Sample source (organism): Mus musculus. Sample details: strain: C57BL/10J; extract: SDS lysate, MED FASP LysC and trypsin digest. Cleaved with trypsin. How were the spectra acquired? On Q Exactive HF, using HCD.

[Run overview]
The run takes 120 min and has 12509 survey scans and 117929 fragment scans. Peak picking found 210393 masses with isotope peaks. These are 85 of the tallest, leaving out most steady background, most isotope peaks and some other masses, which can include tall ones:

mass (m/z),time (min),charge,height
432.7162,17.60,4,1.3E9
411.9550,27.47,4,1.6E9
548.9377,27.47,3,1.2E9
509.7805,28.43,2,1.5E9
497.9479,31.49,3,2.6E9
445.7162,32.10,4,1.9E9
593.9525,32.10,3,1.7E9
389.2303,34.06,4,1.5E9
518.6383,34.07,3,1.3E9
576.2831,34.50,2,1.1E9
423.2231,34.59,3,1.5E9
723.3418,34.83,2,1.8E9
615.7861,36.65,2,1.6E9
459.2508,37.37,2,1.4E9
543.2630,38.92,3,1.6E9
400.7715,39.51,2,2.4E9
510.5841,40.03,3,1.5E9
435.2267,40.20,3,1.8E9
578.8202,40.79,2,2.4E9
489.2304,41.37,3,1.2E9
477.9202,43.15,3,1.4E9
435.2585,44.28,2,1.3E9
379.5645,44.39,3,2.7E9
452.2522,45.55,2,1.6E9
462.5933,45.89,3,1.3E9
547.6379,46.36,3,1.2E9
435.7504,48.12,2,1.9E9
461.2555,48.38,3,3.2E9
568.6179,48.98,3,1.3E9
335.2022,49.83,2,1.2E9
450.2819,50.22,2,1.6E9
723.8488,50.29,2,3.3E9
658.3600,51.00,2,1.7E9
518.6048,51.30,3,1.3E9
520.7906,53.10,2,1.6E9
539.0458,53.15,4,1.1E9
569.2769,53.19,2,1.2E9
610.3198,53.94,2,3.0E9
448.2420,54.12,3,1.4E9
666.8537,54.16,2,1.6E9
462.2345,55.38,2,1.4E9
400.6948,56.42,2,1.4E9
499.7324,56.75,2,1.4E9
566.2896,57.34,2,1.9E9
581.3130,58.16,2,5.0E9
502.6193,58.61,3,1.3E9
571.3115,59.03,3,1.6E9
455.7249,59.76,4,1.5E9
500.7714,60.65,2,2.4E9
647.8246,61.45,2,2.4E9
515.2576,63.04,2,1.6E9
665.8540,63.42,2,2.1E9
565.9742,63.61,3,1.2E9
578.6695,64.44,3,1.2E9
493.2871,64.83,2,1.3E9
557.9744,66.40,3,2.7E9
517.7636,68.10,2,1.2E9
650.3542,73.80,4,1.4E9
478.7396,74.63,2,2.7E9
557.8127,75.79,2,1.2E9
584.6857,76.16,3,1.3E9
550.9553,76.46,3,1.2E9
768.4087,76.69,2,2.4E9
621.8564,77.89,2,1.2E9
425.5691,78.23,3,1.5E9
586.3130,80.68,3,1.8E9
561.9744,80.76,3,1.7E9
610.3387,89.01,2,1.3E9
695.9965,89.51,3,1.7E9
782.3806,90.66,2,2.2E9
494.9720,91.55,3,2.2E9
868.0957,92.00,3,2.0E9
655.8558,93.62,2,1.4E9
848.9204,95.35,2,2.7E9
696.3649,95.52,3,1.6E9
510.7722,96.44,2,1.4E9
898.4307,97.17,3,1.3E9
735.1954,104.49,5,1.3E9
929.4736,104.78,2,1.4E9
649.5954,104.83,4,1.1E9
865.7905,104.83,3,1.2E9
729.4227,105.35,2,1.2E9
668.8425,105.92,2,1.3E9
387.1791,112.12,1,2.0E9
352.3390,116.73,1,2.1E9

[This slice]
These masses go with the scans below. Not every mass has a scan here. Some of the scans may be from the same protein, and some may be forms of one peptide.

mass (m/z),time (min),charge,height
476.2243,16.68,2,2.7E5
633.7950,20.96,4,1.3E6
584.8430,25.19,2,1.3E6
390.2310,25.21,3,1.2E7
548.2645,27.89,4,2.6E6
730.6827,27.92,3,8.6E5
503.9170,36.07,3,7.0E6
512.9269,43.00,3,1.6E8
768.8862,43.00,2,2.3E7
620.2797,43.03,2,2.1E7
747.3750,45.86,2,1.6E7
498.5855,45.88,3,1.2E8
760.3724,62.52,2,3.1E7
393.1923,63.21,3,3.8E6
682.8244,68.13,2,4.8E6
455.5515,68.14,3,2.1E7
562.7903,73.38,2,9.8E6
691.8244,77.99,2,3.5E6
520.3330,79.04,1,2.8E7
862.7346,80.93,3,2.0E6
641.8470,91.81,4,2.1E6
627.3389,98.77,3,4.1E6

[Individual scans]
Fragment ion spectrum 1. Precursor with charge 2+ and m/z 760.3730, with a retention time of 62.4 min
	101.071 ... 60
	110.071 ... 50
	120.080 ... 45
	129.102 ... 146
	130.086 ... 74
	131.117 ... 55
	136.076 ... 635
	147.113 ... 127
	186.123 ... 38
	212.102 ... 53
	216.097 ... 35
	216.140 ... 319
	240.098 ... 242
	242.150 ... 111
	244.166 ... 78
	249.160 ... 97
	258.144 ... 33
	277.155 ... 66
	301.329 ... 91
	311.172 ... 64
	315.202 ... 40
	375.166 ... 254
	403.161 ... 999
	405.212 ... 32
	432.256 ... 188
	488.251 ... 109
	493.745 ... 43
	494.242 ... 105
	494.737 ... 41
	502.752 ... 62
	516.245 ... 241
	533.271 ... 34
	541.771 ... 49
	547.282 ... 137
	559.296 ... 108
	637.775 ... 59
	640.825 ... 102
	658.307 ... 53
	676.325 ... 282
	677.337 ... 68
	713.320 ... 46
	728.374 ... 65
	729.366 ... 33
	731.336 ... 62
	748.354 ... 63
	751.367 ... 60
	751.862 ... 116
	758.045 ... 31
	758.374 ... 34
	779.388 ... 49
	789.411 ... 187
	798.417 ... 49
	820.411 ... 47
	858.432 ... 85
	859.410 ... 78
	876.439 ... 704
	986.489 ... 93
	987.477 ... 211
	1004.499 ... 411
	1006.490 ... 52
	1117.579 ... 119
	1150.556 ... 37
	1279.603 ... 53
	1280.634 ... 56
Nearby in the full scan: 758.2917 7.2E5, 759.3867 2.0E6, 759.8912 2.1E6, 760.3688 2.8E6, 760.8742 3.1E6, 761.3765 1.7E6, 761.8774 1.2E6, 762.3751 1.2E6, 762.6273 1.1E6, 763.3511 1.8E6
Fragment ions: 147.113 y1 | 432.256 y3 | 547.282 y4 | 676.325 y5 | 789.411 y6 | 876.439 y7 | 1004.499 y8 | 502.752 y8++ | 1117.579 y9 | 559.296 y9++ | 640.825 y10++ | 240.098 b2 | 403.161 b3 | 516.245 b4 | 731.336 b6 | 129.102 y1-H2O | 130.086 y1-NH3 | 258.144 y2-H2O | 858.432 y7-H2O | 859.410 y7-NH3 | 986.489 y8-H2O | 987.477 y8-NH3 | 493.745 y8-H2O++ | 494.242 y8-NH3++ | 713.320 b6-H2O | 212.102 a2 | 375.166 a3 | 488.251 a4 | 751.367 prec-H2O++ | 751.862 prec-NH3++ | 216.097 internal-QS | 242.150 internal-LQ | 249.160 internal-YL-CO | 277.155 internal-YL | 405.212 internal-QYL | 533.271 internal-QYLQ | 101.071 immonium Q | 136.076 immonium Y
Peptide call: [Gln->pyro-Glu]-QQYLQSIEDREK (confidence 0.99)
Source protein: Succinate dehydrogenase [ubiquinone] iron-sulfur subunit, mitochondrial (Sdhb, Q9CQA3)

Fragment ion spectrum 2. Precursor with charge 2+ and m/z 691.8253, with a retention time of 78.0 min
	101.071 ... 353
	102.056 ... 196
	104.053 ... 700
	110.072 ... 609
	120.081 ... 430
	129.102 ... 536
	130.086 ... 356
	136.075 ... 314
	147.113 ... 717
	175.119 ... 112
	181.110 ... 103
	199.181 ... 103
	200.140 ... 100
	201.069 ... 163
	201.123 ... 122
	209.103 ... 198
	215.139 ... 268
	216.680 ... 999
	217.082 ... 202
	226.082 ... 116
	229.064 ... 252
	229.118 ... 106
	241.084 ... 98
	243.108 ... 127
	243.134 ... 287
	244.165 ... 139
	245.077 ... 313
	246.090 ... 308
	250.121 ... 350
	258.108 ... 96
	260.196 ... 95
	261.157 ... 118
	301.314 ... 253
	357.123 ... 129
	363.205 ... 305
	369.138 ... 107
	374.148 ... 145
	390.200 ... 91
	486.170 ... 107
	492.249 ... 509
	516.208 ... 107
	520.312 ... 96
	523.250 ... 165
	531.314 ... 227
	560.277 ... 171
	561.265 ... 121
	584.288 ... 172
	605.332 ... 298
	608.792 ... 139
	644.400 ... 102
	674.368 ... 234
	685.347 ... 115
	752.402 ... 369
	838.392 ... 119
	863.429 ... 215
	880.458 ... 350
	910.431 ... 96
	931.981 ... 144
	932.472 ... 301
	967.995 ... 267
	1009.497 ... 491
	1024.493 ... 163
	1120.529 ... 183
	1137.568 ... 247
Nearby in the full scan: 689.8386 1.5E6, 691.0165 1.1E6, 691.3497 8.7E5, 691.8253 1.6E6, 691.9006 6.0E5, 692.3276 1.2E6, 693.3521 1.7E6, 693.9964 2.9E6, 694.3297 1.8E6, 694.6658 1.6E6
Fragment ions: 147.113 y1 | 250.121 y2 | 363.205 y3 | 492.249 y4 | 605.332 y5 | 752.402 y6 | 880.458 y7 | 1009.497 y8 | 1137.568 y9 | 246.090 b2 | 374.148 b3 | 129.102 y1-H2O | 130.086 y1-NH3 | 863.429 y7-NH3 | 1120.529 y9-NH3 | 560.277 y9-H2O++ | 229.064 b2-NH3 | 357.123 b3-NH3 | 215.139 internal-IE-CO | 243.108 internal-NQ | 243.134 internal-IE | 258.108 internal-QE | 261.157 internal-FI | 390.200 internal-FIE | 101.071 immonium Q | 102.056 immonium E | 104.053 immonium M | 120.081 immonium F
Peptide call: MNQEQFIELCK (confidence 0.99)
Source protein: TBC1 domain family member 9B (Tbc1d9b, Q5SVR0)

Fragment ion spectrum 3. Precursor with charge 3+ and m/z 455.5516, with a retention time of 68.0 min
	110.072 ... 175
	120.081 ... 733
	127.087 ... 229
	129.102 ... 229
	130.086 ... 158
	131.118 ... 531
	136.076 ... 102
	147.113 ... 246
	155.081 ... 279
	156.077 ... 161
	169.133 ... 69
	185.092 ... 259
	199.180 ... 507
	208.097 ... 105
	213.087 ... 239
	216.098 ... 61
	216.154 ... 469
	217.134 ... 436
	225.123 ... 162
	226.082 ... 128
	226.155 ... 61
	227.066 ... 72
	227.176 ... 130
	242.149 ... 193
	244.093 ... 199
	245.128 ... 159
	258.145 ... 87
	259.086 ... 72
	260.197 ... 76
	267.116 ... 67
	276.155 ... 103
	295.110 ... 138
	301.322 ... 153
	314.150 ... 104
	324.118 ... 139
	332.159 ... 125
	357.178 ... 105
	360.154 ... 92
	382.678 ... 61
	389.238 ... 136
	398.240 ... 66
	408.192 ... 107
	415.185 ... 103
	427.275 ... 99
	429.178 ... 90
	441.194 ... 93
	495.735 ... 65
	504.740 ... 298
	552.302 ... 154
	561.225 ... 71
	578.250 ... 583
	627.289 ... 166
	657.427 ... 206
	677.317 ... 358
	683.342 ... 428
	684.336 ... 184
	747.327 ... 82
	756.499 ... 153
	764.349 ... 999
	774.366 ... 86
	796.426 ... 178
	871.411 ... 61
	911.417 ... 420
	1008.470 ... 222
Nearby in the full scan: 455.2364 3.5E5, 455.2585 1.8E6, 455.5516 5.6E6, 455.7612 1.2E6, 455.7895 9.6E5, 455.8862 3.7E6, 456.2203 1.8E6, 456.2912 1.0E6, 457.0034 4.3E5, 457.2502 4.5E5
Fragment ions: 156.077 y1 | 259.086 y2 | 415.185 y3 | 208.097 y3++ | 578.250 y4 | 677.317 y5 | 764.349 y6 | 382.678 y6++ | 911.417 y7 | 1008.470 y8 | 504.740 y8++ | 242.149 b2 | 357.178 b3 | 561.225 y4-NH3 | 747.327 y6-NH3 | 495.735 y8-H2O++ | 225.123 b2-NH3 | 314.150 internal-PFS-H2O | 332.159 internal-PFS | 360.154 internal-DPF | 110.072 immonium H | 120.081 immonium F | 136.076 immonium Y
Peptide call: LQDPFSVYRCH (confidence 0.99)
Source protein: Succinate dehydrogenase [ubiquinone] iron-sulfur subunit, mitochondrial (Sdhb, Q9CQA3)

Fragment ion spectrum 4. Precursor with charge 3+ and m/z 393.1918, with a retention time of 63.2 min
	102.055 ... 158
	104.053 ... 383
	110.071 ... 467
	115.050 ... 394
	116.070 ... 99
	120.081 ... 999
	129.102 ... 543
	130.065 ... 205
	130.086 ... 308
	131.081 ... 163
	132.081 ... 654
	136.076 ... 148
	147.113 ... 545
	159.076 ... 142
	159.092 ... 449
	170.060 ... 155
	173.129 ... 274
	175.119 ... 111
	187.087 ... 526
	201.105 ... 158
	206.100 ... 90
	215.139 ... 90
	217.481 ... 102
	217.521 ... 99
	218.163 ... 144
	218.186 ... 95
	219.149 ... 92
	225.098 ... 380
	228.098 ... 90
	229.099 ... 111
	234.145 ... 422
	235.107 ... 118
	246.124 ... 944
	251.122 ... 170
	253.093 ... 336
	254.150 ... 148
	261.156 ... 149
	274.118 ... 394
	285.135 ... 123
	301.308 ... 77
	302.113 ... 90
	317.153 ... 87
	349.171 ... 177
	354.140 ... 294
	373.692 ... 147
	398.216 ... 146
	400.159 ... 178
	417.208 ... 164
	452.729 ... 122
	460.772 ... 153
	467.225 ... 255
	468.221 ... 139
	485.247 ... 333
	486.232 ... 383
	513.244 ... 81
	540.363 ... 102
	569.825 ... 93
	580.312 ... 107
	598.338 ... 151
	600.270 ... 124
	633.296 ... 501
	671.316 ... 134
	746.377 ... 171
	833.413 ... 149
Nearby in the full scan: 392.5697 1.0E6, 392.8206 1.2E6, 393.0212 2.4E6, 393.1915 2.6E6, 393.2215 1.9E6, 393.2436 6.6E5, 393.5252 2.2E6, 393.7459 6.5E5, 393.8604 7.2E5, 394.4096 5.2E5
Fragment ions: 147.113 y1 | 234.145 y2 | 349.171 y3 | 486.232 y4 | 633.296 y5 | 317.153 y5++ | 746.377 y6 | 373.692 y6++ | 833.413 y7 | 417.208 y7++ | 452.729 y8++ | 274.118 b2 | 129.102 y1-H2O | 130.086 y1-NH3 | 468.221 y4-H2O | 235.107 y4-NH3++ | 246.124 a2 | 131.081 internal-AS-CO | 159.076 internal-AS | 225.098 internal-HD-CO | 253.093 internal-HD | 285.135 internal-FH | 398.216 internal-LFH | 400.159 internal-FHD | 485.247 internal-SLFH | 513.244 internal-LFHD | 110.071 immonium H | 120.081 immonium F | 159.092 immonium W
Peptide call: SWASLFHDSK (confidence 0.99)
Source protein: Ubiquitin carboxyl-terminal hydrolase 10 (Usp10, P52479)

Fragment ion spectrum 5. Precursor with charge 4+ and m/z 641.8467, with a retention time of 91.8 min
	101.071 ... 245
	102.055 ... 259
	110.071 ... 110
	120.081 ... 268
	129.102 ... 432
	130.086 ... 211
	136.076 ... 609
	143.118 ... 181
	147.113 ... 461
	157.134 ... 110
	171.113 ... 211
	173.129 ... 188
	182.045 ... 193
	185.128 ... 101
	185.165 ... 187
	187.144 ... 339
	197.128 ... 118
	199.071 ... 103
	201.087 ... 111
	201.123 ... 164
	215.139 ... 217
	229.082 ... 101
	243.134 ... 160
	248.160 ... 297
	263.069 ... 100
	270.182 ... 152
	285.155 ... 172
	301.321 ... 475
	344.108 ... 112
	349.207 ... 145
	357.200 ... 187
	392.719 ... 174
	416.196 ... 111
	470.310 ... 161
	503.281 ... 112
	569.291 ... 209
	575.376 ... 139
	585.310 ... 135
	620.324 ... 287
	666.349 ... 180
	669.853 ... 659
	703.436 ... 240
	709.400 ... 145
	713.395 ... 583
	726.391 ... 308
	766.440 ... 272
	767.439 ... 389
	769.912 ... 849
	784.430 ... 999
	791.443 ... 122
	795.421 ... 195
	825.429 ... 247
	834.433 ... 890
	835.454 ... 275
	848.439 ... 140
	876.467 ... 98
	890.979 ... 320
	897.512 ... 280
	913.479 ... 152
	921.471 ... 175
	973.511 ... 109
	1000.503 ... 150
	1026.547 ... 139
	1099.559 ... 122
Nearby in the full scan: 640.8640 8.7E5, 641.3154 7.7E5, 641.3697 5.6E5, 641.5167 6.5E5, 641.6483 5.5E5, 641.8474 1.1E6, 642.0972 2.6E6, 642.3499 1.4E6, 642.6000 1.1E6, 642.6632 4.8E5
Fragment ions: 147.113 y1 | 248.160 y2 | 349.207 y3 | 569.291 y5 | 620.324 y11++ | 669.853 y12++ | 726.391 y13++ | 769.912 y14++ | 834.433 y15++ | 890.979 y16++ | 470.310 b4 | 713.395 b6 | 357.200 b6++ | 784.430 b7 | 392.719 b7++ | 897.512 b8 | 1026.547 b9 | 129.102 y1-H2O | 130.086 y1-NH3 | 825.429 y15-H2O++ | 876.467 b16-NH3++ | 143.118 internal-VA-CO | 157.134 internal-AL-CO | 171.113 internal-VA | 173.129 internal-TV-CO | 185.128 internal-AL | 201.123 internal-TV | 215.139 internal-LE-CO | 243.134 internal-LE | 285.155 internal-VQG | 101.071 immonium Q | 102.055 immonium E | 136.076 immonium Y
Peptide call: IRTVQDALESLVARESVQGYTTK (confidence 0.98)
Source protein: Ubiquitin carboxyl-terminal hydrolase 10 (Usp10, P52479)

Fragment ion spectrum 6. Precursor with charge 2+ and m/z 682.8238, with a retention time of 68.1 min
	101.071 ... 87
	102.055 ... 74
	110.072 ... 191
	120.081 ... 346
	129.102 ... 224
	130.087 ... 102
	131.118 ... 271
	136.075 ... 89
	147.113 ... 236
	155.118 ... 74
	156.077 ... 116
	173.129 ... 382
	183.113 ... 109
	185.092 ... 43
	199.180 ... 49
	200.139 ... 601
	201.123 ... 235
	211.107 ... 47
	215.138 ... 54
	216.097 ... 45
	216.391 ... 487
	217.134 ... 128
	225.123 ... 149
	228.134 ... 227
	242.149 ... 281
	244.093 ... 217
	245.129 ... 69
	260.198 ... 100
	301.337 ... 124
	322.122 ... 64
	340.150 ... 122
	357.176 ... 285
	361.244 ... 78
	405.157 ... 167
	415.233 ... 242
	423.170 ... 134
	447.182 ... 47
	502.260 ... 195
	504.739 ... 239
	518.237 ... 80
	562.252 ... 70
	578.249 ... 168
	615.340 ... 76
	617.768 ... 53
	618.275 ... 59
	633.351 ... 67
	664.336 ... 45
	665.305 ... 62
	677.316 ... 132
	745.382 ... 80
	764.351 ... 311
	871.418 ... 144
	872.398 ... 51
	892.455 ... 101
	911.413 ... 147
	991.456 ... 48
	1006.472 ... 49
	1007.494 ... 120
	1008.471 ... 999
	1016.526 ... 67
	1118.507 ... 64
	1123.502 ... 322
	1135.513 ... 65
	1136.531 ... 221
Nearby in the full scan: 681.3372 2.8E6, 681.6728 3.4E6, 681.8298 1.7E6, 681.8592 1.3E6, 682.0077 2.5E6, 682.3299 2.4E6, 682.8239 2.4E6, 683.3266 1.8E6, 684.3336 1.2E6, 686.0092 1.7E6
The same neutral mass as scan 3, at another charge and at about the same time. Shared peaks include scan 3's b3, y1, y4, y5, y6, y7, y8 and y8++.
Fragment ions: 156.077 y1 | 578.249 y4 | 677.316 y5 | 764.351 y6 | 911.413 y7 | 1008.471 y8 | 504.739 y8++ | 1123.502 y9 | 562.252 y9++ | 242.149 b2 | 357.176 b3 | 617.768 y10-NH3++ | 225.123 b2-NH3 | 340.150 b3-NH3 | 101.071 immonium Q | 110.072 immonium H | 120.081 immonium F | 136.075 immonium Y | 618.275 y10-NH3++ isotope
Peptide call: LQDPFSVYRCH (confidence 0.99)
Source protein: Succinate dehydrogenase [ubiquinone] iron-sulfur subunit, mitochondrial (Sdhb, Q9CQA3)

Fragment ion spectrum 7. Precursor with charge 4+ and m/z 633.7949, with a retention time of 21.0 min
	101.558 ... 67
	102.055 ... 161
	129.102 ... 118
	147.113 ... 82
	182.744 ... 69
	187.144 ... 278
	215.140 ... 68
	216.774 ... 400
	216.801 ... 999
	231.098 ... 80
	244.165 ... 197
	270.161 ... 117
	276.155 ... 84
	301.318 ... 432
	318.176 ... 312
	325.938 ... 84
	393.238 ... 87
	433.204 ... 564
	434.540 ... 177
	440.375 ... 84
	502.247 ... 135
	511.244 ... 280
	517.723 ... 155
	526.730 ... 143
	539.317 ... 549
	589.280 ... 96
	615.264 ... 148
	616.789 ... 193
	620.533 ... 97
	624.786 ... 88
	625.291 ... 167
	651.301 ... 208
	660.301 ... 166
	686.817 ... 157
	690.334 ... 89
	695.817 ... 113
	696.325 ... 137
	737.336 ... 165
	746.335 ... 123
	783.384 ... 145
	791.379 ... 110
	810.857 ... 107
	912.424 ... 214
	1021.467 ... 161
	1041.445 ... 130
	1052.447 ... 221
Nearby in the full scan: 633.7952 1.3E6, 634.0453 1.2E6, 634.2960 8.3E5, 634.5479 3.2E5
Fragment ions: 147.113 y1 | 244.165 y2 | 539.317 y5 | 270.161 y5++ | 783.384 y7 | 912.424 y8 | 1021.467 b10 | 511.244 b10++ | 616.789 b12++ | 660.301 b13++ | 695.817 b14++ | 746.335 b15++ | 810.857 b16++ | 129.102 y1-H2O | 502.247 b10-H2O++ | 651.301 b13-H2O++ | 686.817 b14-H2O++ | 737.336 b15-H2O++ | 102.055 immonium E | 696.325 b14++ isotope
Peptide call: KPRDGAHSGDPNSATEEDEPPTPK (confidence 0.90)
Source protein: TBC1 domain family member 9B (Tbc1d9b, Q5SVR0)

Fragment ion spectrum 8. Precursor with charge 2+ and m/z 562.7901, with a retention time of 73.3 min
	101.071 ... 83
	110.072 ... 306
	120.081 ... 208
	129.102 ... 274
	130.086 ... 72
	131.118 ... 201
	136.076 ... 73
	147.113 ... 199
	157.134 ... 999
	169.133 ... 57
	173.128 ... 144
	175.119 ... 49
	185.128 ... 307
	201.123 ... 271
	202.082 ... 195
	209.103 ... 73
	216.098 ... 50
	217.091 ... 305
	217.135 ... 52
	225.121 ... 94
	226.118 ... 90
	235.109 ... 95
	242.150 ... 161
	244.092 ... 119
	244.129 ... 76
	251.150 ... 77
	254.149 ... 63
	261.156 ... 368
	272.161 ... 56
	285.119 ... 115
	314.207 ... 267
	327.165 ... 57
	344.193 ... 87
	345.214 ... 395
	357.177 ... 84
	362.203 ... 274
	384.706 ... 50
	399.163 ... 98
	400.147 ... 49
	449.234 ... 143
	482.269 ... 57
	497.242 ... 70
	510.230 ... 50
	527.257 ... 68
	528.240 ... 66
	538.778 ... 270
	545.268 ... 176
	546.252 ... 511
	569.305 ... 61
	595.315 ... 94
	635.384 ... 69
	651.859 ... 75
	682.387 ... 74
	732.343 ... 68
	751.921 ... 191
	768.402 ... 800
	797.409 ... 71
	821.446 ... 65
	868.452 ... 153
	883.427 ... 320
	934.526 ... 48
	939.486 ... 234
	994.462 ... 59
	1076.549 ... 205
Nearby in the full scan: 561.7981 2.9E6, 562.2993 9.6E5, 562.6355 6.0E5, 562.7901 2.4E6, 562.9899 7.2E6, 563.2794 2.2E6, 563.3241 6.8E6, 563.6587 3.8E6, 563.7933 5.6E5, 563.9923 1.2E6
Compared with scan 3, this peptide measures about 240.07 Da lighter. Shared peaks include scan 3's b2 and b3. Shifted by that mass, divided by the ion's charge: that scan's y3 to 175.119 (y1 here), y8 to 768.402 (y6 here), y8++ to 384.706 (y6++ here).
Fragment ions: 175.119 y1 | 768.402 y6 | 384.706 y6++ | 883.427 y7 | 242.150 b2 | 357.177 b3 | 994.462 y8-NH3 | 497.242 y8-H2O++ | 225.121 b2-NH3 | 101.071 immonium Q | 120.081 immonium F | 136.076 immonium Y
Peptide call: LQDPFSVYR (confidence 0.90)
Source protein: Succinate dehydrogenase [ubiquinone] iron-sulfur subunit, mitochondrial (Sdhb, Q9CQA3)
Likely co-fragmented peptide: ALSLLLHAADISHPTK, 3+, precursor 562.99. Ions: 147.113 y1 | 185.128 b2 | 272.161 b3 | 345.214 y3 | 482.269 y4 | 569.305 y5 | 682.387 y6 | 797.409 y7 | 868.452 y8 | 939.486 y9 | 1076.549 y10

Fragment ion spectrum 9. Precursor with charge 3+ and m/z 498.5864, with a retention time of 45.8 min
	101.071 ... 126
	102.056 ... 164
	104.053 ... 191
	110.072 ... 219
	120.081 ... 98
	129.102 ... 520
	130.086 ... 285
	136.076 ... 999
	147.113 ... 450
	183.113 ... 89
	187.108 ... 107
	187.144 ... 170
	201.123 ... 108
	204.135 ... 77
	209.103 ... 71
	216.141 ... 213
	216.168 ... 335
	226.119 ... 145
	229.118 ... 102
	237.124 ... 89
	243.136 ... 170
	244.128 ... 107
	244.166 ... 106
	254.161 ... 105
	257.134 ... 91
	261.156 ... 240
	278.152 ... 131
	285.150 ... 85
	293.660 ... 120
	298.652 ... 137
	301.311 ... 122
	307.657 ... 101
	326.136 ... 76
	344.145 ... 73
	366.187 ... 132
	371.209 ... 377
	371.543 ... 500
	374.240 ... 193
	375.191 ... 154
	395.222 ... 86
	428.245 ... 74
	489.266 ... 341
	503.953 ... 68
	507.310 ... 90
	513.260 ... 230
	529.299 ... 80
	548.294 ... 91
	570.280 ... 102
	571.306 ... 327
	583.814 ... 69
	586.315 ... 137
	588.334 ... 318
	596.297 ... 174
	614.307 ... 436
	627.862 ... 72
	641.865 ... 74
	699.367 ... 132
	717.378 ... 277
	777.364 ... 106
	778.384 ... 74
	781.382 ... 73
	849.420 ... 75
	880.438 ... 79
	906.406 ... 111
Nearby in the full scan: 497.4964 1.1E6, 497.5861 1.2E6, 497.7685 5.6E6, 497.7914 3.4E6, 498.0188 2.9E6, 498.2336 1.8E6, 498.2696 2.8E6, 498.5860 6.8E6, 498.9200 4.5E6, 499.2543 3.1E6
Fragment ions: 147.113 y1 | 261.156 y2 | 374.240 y3 | 489.266 y4 | 588.334 y5 | 717.378 y6 | 880.438 y7 | 254.161 b2 | 513.260 b4 | 257.134 b4++ | 614.307 b5 | 307.657 b5++ | 777.364 b6 | 906.406 b7 | 129.102 y1-H2O | 130.086 y1-NH3 | 244.128 y2-NH3 | 571.306 y5-NH3 | 699.367 y6-H2O | 596.297 b5-H2O | 298.652 b5-H2O++ | 586.315 a5 | 201.123 internal-EV-CO | 229.118 internal-EV | 326.136 internal-EVD-H2O | 344.145 internal-EVD | 101.071 immonium Q | 102.056 immonium E | 104.053 immonium M | 136.076 immonium Y
Peptide call: PRMQTYEVDLNK (confidence 0.99)
Source protein: Succinate dehydrogenase [ubiquinone] iron-sulfur subunit, mitochondrial (Sdhb, Q9CQA3)

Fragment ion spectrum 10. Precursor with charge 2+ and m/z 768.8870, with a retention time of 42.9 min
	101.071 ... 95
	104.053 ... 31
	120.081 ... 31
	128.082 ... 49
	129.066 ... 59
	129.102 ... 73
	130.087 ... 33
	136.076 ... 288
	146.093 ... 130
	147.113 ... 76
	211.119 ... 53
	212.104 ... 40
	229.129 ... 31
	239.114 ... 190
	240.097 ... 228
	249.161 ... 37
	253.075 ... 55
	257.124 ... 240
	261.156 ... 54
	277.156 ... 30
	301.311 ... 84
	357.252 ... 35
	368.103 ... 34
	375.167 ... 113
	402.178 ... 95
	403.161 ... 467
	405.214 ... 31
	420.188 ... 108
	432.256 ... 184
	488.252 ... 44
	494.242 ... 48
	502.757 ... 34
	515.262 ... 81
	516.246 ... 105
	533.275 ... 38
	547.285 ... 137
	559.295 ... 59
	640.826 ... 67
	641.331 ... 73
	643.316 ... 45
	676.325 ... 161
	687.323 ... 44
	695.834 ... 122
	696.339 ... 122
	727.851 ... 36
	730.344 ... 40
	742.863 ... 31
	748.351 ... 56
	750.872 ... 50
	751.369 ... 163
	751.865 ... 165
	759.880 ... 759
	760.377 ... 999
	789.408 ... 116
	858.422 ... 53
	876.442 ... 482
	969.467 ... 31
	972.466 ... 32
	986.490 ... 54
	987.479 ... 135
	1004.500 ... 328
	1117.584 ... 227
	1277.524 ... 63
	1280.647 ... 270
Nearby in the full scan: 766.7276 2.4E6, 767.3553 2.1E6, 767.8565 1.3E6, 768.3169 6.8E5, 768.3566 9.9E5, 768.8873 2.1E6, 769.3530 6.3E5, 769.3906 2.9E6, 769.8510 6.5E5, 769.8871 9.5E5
Against scan 1, the neutral mass is about 17.03 Da heavier. Recurring here: that scan's y5, y6, y7, y8, y8++, y9, y9++ and y10++. Shifted by that mass: that scan's b2 to 257.124, b3 to 420.188, b4 to 533.275.
Fragment ions: 147.113 y1 | 432.256 y3 | 547.285 y4 | 676.325 y5 | 789.408 y6 | 876.442 y7 | 1004.500 y8 | 502.757 y8++ | 1117.584 y9 | 559.295 y9++ | 1280.647 y10 | 640.826 y10++ | 257.124 b2 | 420.188 b3 | 533.275 b4 | 695.834 b11++ | 129.102 y1-H2O | 130.087 y1-NH3 | 986.490 y8-H2O | 987.479 y8-NH3 | 494.242 y8-NH3++ | 696.339 y11-NH3++ | 239.114 b2-H2O | 240.097 b2-NH3 | 402.178 b3-H2O | 403.161 b3-NH3 | 515.262 b4-H2O | 516.246 b4-NH3 | 643.316 b5-H2O | 687.323 b11-NH3++ | 101.071 a1 | 229.129 a2 | 759.880 prec-H2O++ | 760.377 prec-NH3++ | 249.161 internal-YL-CO | 277.156 internal-YL | 405.214 internal-QYL | 136.076 immonium Y | 641.331 y10++ isotope
Peptide call: QQYLQSIEDREK (confidence 0.99)
Source protein: Succinate dehydrogenase [ubiquinone] iron-sulfur subunit, mitochondrial (Sdhb, Q9CQA3)

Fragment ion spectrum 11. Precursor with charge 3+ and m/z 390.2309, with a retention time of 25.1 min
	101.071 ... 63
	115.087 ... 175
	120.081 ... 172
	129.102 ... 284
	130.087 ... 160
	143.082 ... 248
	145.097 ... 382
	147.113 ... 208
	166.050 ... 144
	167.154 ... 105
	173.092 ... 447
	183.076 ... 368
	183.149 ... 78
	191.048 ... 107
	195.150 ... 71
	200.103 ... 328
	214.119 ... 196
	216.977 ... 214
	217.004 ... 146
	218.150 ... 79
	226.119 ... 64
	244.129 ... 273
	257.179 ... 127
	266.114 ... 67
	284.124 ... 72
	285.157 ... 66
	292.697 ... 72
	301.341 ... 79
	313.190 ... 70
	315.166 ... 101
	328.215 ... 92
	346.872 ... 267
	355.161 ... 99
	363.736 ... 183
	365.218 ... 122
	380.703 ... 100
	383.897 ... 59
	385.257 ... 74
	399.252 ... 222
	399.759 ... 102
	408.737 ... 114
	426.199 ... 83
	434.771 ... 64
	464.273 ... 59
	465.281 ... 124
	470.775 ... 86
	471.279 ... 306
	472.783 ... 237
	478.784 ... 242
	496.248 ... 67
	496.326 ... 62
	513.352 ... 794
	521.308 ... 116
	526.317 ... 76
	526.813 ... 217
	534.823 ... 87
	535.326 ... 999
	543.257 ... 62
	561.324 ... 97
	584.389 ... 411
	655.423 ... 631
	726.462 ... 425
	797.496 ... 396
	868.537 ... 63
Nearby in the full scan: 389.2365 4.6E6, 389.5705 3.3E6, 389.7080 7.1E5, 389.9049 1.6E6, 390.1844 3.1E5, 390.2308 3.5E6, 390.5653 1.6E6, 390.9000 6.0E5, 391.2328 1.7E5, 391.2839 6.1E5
Fragment ions: 147.113 y1 | 513.352 y4 | 257.179 y4++ | 584.389 y5 | 292.697 y5++ | 655.423 y6 | 328.215 y6++ | 726.462 y7 | 363.736 y7++ | 797.496 y8 | 399.252 y8++ | 868.537 y9 | 434.771 y9++ | 200.103 b2 | 129.102 y1-H2O | 130.087 y1-NH3 | 496.326 y4-NH3 | 183.076 b2-NH3 | 284.124 b3-NH3 | 355.161 b4-NH3 | 426.199 b5-NH3 | 496.248 b6-H2O | 115.087 internal-AA-CO | 143.082 internal-AA | 145.097 internal-TA-CO | 173.092 internal-TA | 214.119 internal-AAA | 226.119 internal-TAA-H2O | 244.129 internal-TAA | 285.157 internal-AAAA | 315.166 internal-TAAA | 101.071 immonium Q
Peptide call: AQTAAAAAPRIK (confidence 0.98)
Source protein: Succinate dehydrogenase [ubiquinone] iron-sulfur subunit, mitochondrial (Sdhb, Q9CQA3)

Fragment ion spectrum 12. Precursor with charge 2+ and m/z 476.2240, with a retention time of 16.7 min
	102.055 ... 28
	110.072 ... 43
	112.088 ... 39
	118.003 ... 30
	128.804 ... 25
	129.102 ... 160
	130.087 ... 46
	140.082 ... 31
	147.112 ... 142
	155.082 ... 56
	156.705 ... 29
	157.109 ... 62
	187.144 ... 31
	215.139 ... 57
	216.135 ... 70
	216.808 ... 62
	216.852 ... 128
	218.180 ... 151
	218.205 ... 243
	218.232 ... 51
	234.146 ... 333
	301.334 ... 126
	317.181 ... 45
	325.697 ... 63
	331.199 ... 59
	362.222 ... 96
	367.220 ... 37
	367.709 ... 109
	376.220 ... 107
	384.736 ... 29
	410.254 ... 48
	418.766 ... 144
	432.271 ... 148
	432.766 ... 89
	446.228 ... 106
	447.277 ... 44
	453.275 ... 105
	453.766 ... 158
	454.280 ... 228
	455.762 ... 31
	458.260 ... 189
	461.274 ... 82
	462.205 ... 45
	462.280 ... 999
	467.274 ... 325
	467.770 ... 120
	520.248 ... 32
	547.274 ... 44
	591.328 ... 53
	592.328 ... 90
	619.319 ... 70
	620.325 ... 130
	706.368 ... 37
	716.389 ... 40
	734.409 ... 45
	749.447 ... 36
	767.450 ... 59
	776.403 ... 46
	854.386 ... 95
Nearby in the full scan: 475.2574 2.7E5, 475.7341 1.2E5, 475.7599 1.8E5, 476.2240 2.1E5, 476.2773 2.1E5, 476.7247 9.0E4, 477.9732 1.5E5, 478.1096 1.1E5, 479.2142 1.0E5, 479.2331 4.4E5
Fragment ions: no assignments
Peptide call: unknown

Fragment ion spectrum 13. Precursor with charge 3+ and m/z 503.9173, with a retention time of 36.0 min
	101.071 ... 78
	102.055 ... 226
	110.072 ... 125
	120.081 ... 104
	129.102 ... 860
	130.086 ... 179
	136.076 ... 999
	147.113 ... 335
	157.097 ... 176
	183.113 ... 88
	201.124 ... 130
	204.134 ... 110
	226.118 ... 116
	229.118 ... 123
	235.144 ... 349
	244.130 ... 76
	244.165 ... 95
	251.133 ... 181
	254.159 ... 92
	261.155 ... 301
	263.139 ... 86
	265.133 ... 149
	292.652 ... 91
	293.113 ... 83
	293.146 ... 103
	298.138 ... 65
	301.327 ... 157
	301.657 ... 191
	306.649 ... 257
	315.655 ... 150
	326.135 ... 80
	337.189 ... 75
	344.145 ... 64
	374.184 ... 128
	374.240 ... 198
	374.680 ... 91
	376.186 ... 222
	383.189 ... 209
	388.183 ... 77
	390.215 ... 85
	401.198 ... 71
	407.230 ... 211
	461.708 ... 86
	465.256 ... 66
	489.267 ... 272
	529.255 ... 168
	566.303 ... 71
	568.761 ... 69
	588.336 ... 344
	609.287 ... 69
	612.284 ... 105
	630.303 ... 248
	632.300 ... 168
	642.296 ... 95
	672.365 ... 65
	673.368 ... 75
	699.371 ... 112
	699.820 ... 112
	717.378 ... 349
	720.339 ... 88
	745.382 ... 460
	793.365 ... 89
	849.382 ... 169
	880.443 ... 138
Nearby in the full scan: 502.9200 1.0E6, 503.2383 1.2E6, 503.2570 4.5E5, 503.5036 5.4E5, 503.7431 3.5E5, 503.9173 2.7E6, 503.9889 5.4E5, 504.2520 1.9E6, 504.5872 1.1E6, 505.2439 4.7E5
Against scan 9, the neutral mass is about 15.99 Da heavier. Recurring here: scan 9's b2, y1, y2, y3, y4, y5, y6 and y7. Shifted by that mass, divided by the ion's charge: scan 9's b4 to 529.255, b4++ to 265.133, b5 to 630.303, b5++ to 315.655, b6 to 793.365.
Fragment ions: 147.113 y1 | 261.155 y2 | 374.240 y3 | 489.267 y4 | 588.336 y5 | 717.378 y6 | 880.443 y7 | 254.159 b2 | 401.198 b3 | 529.255 b4 | 265.133 b4++ | 630.303 b5 | 315.655 b5++ | 793.365 b6 | 461.708 b7++ | 568.761 b9++ | 129.102 y1-H2O | 130.086 y1-NH3 | 244.130 y2-NH3 | 699.371 y6-H2O | 383.189 b3-H2O | 465.256 b4-CH4SO | 566.303 b5-CH4SO | 306.649 b5-H2O++ | 388.183 b6-H2O++ | 201.124 internal-EV-CO | 229.118 internal-EV | 293.113 internal-YE | 326.135 internal-EVD-H2O | 344.145 internal-EVD | 101.071 immonium Q | 102.055 immonium E | 136.076 immonium Y
Peptide call: PRM[Oxidation]QTYEVDLNK (confidence 0.95)
Source protein: Succinate dehydrogenase [ubiquinone] iron-sulfur subunit, mitochondrial (Sdhb, Q9CQA3)

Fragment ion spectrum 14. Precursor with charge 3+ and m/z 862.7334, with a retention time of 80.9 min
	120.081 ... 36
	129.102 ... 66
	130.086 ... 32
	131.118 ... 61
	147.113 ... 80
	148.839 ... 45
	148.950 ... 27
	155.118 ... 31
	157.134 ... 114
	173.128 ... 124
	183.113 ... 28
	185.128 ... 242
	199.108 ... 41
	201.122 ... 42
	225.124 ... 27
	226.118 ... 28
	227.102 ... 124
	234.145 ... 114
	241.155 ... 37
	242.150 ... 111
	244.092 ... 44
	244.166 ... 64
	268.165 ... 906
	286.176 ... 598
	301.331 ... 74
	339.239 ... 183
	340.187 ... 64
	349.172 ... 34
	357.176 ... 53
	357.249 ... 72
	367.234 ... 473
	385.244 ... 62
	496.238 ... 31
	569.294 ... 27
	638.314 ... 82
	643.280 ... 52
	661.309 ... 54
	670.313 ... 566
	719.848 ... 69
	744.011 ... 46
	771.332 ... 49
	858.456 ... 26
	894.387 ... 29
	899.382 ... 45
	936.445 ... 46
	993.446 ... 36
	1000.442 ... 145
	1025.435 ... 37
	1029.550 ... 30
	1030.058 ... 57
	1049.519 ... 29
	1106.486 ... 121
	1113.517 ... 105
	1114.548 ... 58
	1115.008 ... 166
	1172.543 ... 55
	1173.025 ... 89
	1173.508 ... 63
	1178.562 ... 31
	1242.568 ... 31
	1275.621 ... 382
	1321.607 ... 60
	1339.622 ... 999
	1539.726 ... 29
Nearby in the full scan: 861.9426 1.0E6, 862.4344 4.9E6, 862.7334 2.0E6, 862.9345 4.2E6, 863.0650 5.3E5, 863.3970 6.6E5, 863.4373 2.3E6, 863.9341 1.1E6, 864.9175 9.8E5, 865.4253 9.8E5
Fragment ions: 147.113 y1 | 244.166 y2 | 894.387 y8 | 1025.435 y9 | 1115.008 y19++ | 242.150 b2 | 357.176 b3 | 129.102 y1-H2O | 130.086 y1-NH3 | 1106.486 y19-NH3++ | 225.124 b2-NH3 | 670.313 b6-H2O | 120.081 immonium F
Peptide call: LQDPFSVYRCHTIMNCTQTCPK with an M+1 precursor (confidence 0.70)
Source protein: Succinate dehydrogenase [ubiquinone] iron-sulfur subunit, mitochondrial (Sdhb, Q9CQA3), if the peptide is right

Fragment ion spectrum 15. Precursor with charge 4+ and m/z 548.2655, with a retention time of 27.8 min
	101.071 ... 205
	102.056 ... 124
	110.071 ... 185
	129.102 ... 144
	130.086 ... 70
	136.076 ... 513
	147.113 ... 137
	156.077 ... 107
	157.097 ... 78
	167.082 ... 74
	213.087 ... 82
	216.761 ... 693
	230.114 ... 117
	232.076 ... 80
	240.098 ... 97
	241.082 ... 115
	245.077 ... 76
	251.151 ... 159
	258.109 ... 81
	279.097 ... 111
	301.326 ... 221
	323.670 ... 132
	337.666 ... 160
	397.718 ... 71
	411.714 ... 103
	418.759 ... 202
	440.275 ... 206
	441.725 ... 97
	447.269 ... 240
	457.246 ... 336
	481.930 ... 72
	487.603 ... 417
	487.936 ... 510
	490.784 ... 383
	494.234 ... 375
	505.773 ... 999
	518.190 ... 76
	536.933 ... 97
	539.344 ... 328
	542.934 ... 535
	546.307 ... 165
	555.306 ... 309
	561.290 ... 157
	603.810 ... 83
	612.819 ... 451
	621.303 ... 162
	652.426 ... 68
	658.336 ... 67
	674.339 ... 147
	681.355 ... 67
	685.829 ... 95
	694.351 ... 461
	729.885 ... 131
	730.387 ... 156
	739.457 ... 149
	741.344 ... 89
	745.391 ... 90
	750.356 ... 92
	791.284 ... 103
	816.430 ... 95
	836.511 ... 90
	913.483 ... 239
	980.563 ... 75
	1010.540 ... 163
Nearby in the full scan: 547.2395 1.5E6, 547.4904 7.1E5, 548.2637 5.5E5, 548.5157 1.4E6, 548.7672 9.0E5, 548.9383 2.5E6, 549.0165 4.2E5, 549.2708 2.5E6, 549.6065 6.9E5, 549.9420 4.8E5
Fragment ions: 147.113 y1 | 745.391 y7 | 816.430 y8 | 913.483 y9 | 457.246 y9++ | 1010.540 y10 | 505.773 y10++ | 621.303 y12++ | 685.829 y13++ | 251.151 b2 | 494.234 b4 | 129.102 y1-H2O | 130.086 y1-NH3 | 561.290 y11-NH3++ | 741.344 y14-NH3++ | 337.666 b6-H2O++ | 101.071 immonium Q | 102.056 immonium E | 110.071 immonium H
Peptide call: LHQDPTQECQPPAAGDRQAK (confidence 0.90)
Source protein: TBC1 domain family member 9B (Tbc1d9b, Q5SVR0)
Likely co-fragmented peptide: QEYDESGPSIVHRK, 3+, precursor 548.94. Ions: 258.109 b2 | 440.275 y3 | 539.344 y4 | 652.426 y5 | 739.457 y6 | 836.511 y7 | 980.563 y9

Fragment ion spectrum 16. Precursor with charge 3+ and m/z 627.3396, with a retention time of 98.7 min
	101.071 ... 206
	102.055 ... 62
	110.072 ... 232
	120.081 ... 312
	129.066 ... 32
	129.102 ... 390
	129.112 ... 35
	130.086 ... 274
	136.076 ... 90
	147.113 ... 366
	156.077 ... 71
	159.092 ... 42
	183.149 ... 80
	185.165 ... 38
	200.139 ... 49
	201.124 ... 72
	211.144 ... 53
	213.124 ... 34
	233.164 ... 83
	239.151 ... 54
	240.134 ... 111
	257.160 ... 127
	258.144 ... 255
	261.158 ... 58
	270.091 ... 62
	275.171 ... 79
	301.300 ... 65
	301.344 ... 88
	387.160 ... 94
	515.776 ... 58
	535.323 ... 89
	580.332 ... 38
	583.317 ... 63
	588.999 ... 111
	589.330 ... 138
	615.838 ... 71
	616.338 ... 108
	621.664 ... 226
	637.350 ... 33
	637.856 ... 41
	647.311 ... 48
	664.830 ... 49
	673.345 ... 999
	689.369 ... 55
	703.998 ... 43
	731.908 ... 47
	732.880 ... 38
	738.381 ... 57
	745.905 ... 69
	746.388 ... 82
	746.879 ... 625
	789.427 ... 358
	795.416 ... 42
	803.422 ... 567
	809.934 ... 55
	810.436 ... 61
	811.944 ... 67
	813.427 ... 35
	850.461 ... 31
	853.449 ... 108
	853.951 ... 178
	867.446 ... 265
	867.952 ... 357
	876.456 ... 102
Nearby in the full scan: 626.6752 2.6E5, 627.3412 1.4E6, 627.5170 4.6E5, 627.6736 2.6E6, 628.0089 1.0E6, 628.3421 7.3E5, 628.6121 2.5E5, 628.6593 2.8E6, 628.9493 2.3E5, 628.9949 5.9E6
Fragment ions: 147.113 y1 | 275.171 y2 | 535.323 y4 | 850.461 y7 | 588.999 y14+++ | 387.160 b3 | 647.311 b5 | 746.388 b6 | 515.776 b8++ | 615.838 b10++ | 673.345 b11++ | 746.879 b12++ | 803.422 b13++ | 867.446 b14++ | 129.102 y1-H2O | 130.086 y1-NH3 | 257.160 y2-H2O | 258.144 y2-NH3 | 664.830 b11-NH3++ | 738.381 b12-NH3++ | 621.664 prec-NH3+++ | 201.124 internal-IS | 233.164 internal-FL-CO | 261.158 internal-FL | 101.071 immonium Q | 120.081 immonium F | 129.112 immonium R | 589.330 y14+++ isotope | 867.952 b14++ isotope
Peptide call: DRDFLVQRISDFLQK (confidence 0.99)
Source protein: TBC1 domain family member 9B (Tbc1d9b, Q5SVR0)

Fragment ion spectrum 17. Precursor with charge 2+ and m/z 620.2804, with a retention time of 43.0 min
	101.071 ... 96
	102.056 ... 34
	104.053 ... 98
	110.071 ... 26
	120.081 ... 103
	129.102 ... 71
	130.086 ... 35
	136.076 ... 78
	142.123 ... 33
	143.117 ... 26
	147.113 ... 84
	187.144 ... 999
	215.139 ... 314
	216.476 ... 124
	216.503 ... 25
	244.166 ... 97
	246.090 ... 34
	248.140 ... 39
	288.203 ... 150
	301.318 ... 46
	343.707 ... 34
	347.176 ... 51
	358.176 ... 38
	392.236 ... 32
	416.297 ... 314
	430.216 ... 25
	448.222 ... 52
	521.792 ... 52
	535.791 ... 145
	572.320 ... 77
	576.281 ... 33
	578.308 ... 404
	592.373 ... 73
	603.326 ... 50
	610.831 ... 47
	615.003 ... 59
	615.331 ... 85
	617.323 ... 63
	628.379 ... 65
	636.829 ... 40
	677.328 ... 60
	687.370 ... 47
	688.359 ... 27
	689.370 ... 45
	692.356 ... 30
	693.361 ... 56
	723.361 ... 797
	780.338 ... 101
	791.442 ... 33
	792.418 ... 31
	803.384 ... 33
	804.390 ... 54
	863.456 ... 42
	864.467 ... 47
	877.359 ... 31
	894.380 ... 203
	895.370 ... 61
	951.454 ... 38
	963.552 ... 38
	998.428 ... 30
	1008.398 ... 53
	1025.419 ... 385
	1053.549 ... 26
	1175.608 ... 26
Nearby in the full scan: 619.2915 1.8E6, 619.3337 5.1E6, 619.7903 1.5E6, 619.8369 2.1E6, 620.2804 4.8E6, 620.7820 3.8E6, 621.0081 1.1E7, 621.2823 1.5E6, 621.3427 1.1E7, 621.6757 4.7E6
Fragment ions: 147.113 y1 | 244.166 y2 | 347.176 y3 | 448.222 y4 | 576.281 y5 | 677.328 y6 | 780.338 y7 | 894.380 y8 | 1025.419 y9 | 215.139 b2 | 129.102 y1-H2O | 130.086 y1-NH3 | 430.216 y4-H2O | 877.359 y8-NH3 | 1008.398 y9-NH3 | 187.144 a2 | 246.090 internal-MN | 101.071 immonium Q | 104.053 immonium M
Peptide call: TIMNCTQTCPK (confidence 0.99)
Source protein: Succinate dehydrogenase [ubiquinone] iron-sulfur subunit, mitochondrial (Sdhb, Q9CQA3)

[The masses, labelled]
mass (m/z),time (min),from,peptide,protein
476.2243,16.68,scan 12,unassigned,-
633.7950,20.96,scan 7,KPRDGAHSGDPNSATEEDEPPTPK,Tbc1d9b
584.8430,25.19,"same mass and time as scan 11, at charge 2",AQTAAAAAPRIK,Sdhb
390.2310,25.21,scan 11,AQTAAAAAPRIK,Sdhb
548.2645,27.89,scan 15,LHQDPTQECQPPAAGDRQAK,Tbc1d9b
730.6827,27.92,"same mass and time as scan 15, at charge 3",LHQDPTQECQPPAAGDRQAK,Tbc1d9b
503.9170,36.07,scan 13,PRM[Oxidation]QTYEVDLNK,Sdhb
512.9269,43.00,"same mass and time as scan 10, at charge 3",QQYLQSIEDREK,Sdhb
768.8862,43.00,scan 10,QQYLQSIEDREK,Sdhb
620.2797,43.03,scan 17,TIMNCTQTCPK,Sdhb
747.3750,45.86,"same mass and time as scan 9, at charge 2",PRMQTYEVDLNK,Sdhb
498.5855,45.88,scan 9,PRMQTYEVDLNK,Sdhb
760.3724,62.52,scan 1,[Gln->pyro-Glu]-QQYLQSIEDREK,Sdhb
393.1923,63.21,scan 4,SWASLFHDSK,Usp10
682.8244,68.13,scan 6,LQDPFSVYRCH,Sdhb
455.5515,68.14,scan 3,LQDPFSVYRCH,Sdhb
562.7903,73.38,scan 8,LQDPFSVYR,Sdhb
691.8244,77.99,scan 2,MNQEQFIELCK,Tbc1d9b
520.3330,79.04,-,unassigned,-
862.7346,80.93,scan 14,LQDPFSVYRCHTIMNCTQTCPK with an M+1 precursor (uncertain),"Sdhb, if the peptide is right"
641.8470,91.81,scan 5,IRTVQDALESLVARESVQGYTTK,Usp10
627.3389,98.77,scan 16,DRDFLVQRISDFLQK,Tbc1d9b

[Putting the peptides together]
- Scans 1, 3, 6, 8, 9, 10, 11, 13 and 17: 6 peptides of Succinate dehydrogenase [ubiquinone] iron-sulfur subunit, mitochondrial (Sdhb, Q9CQA3). These scans cover residues 31-42, 58-69, 170-181 and 236-257 of its 282 residues. Scan 14 may belong here too.
- Scans 2, 7, 15 and 16: 4 peptides of TBC1 domain family member 9B (Tbc1d9b, Q5SVR0). These scans cover residues 382-396, 1025-1035 and 1078-1121 of its 1263 residues.
- Scans 4 and 5: 2 peptides of Ubiquitin carboxyl-terminal hydrolase 10 (Usp10, P52479). These scans cover residues 335-344 and 634-656 of its 792 residues.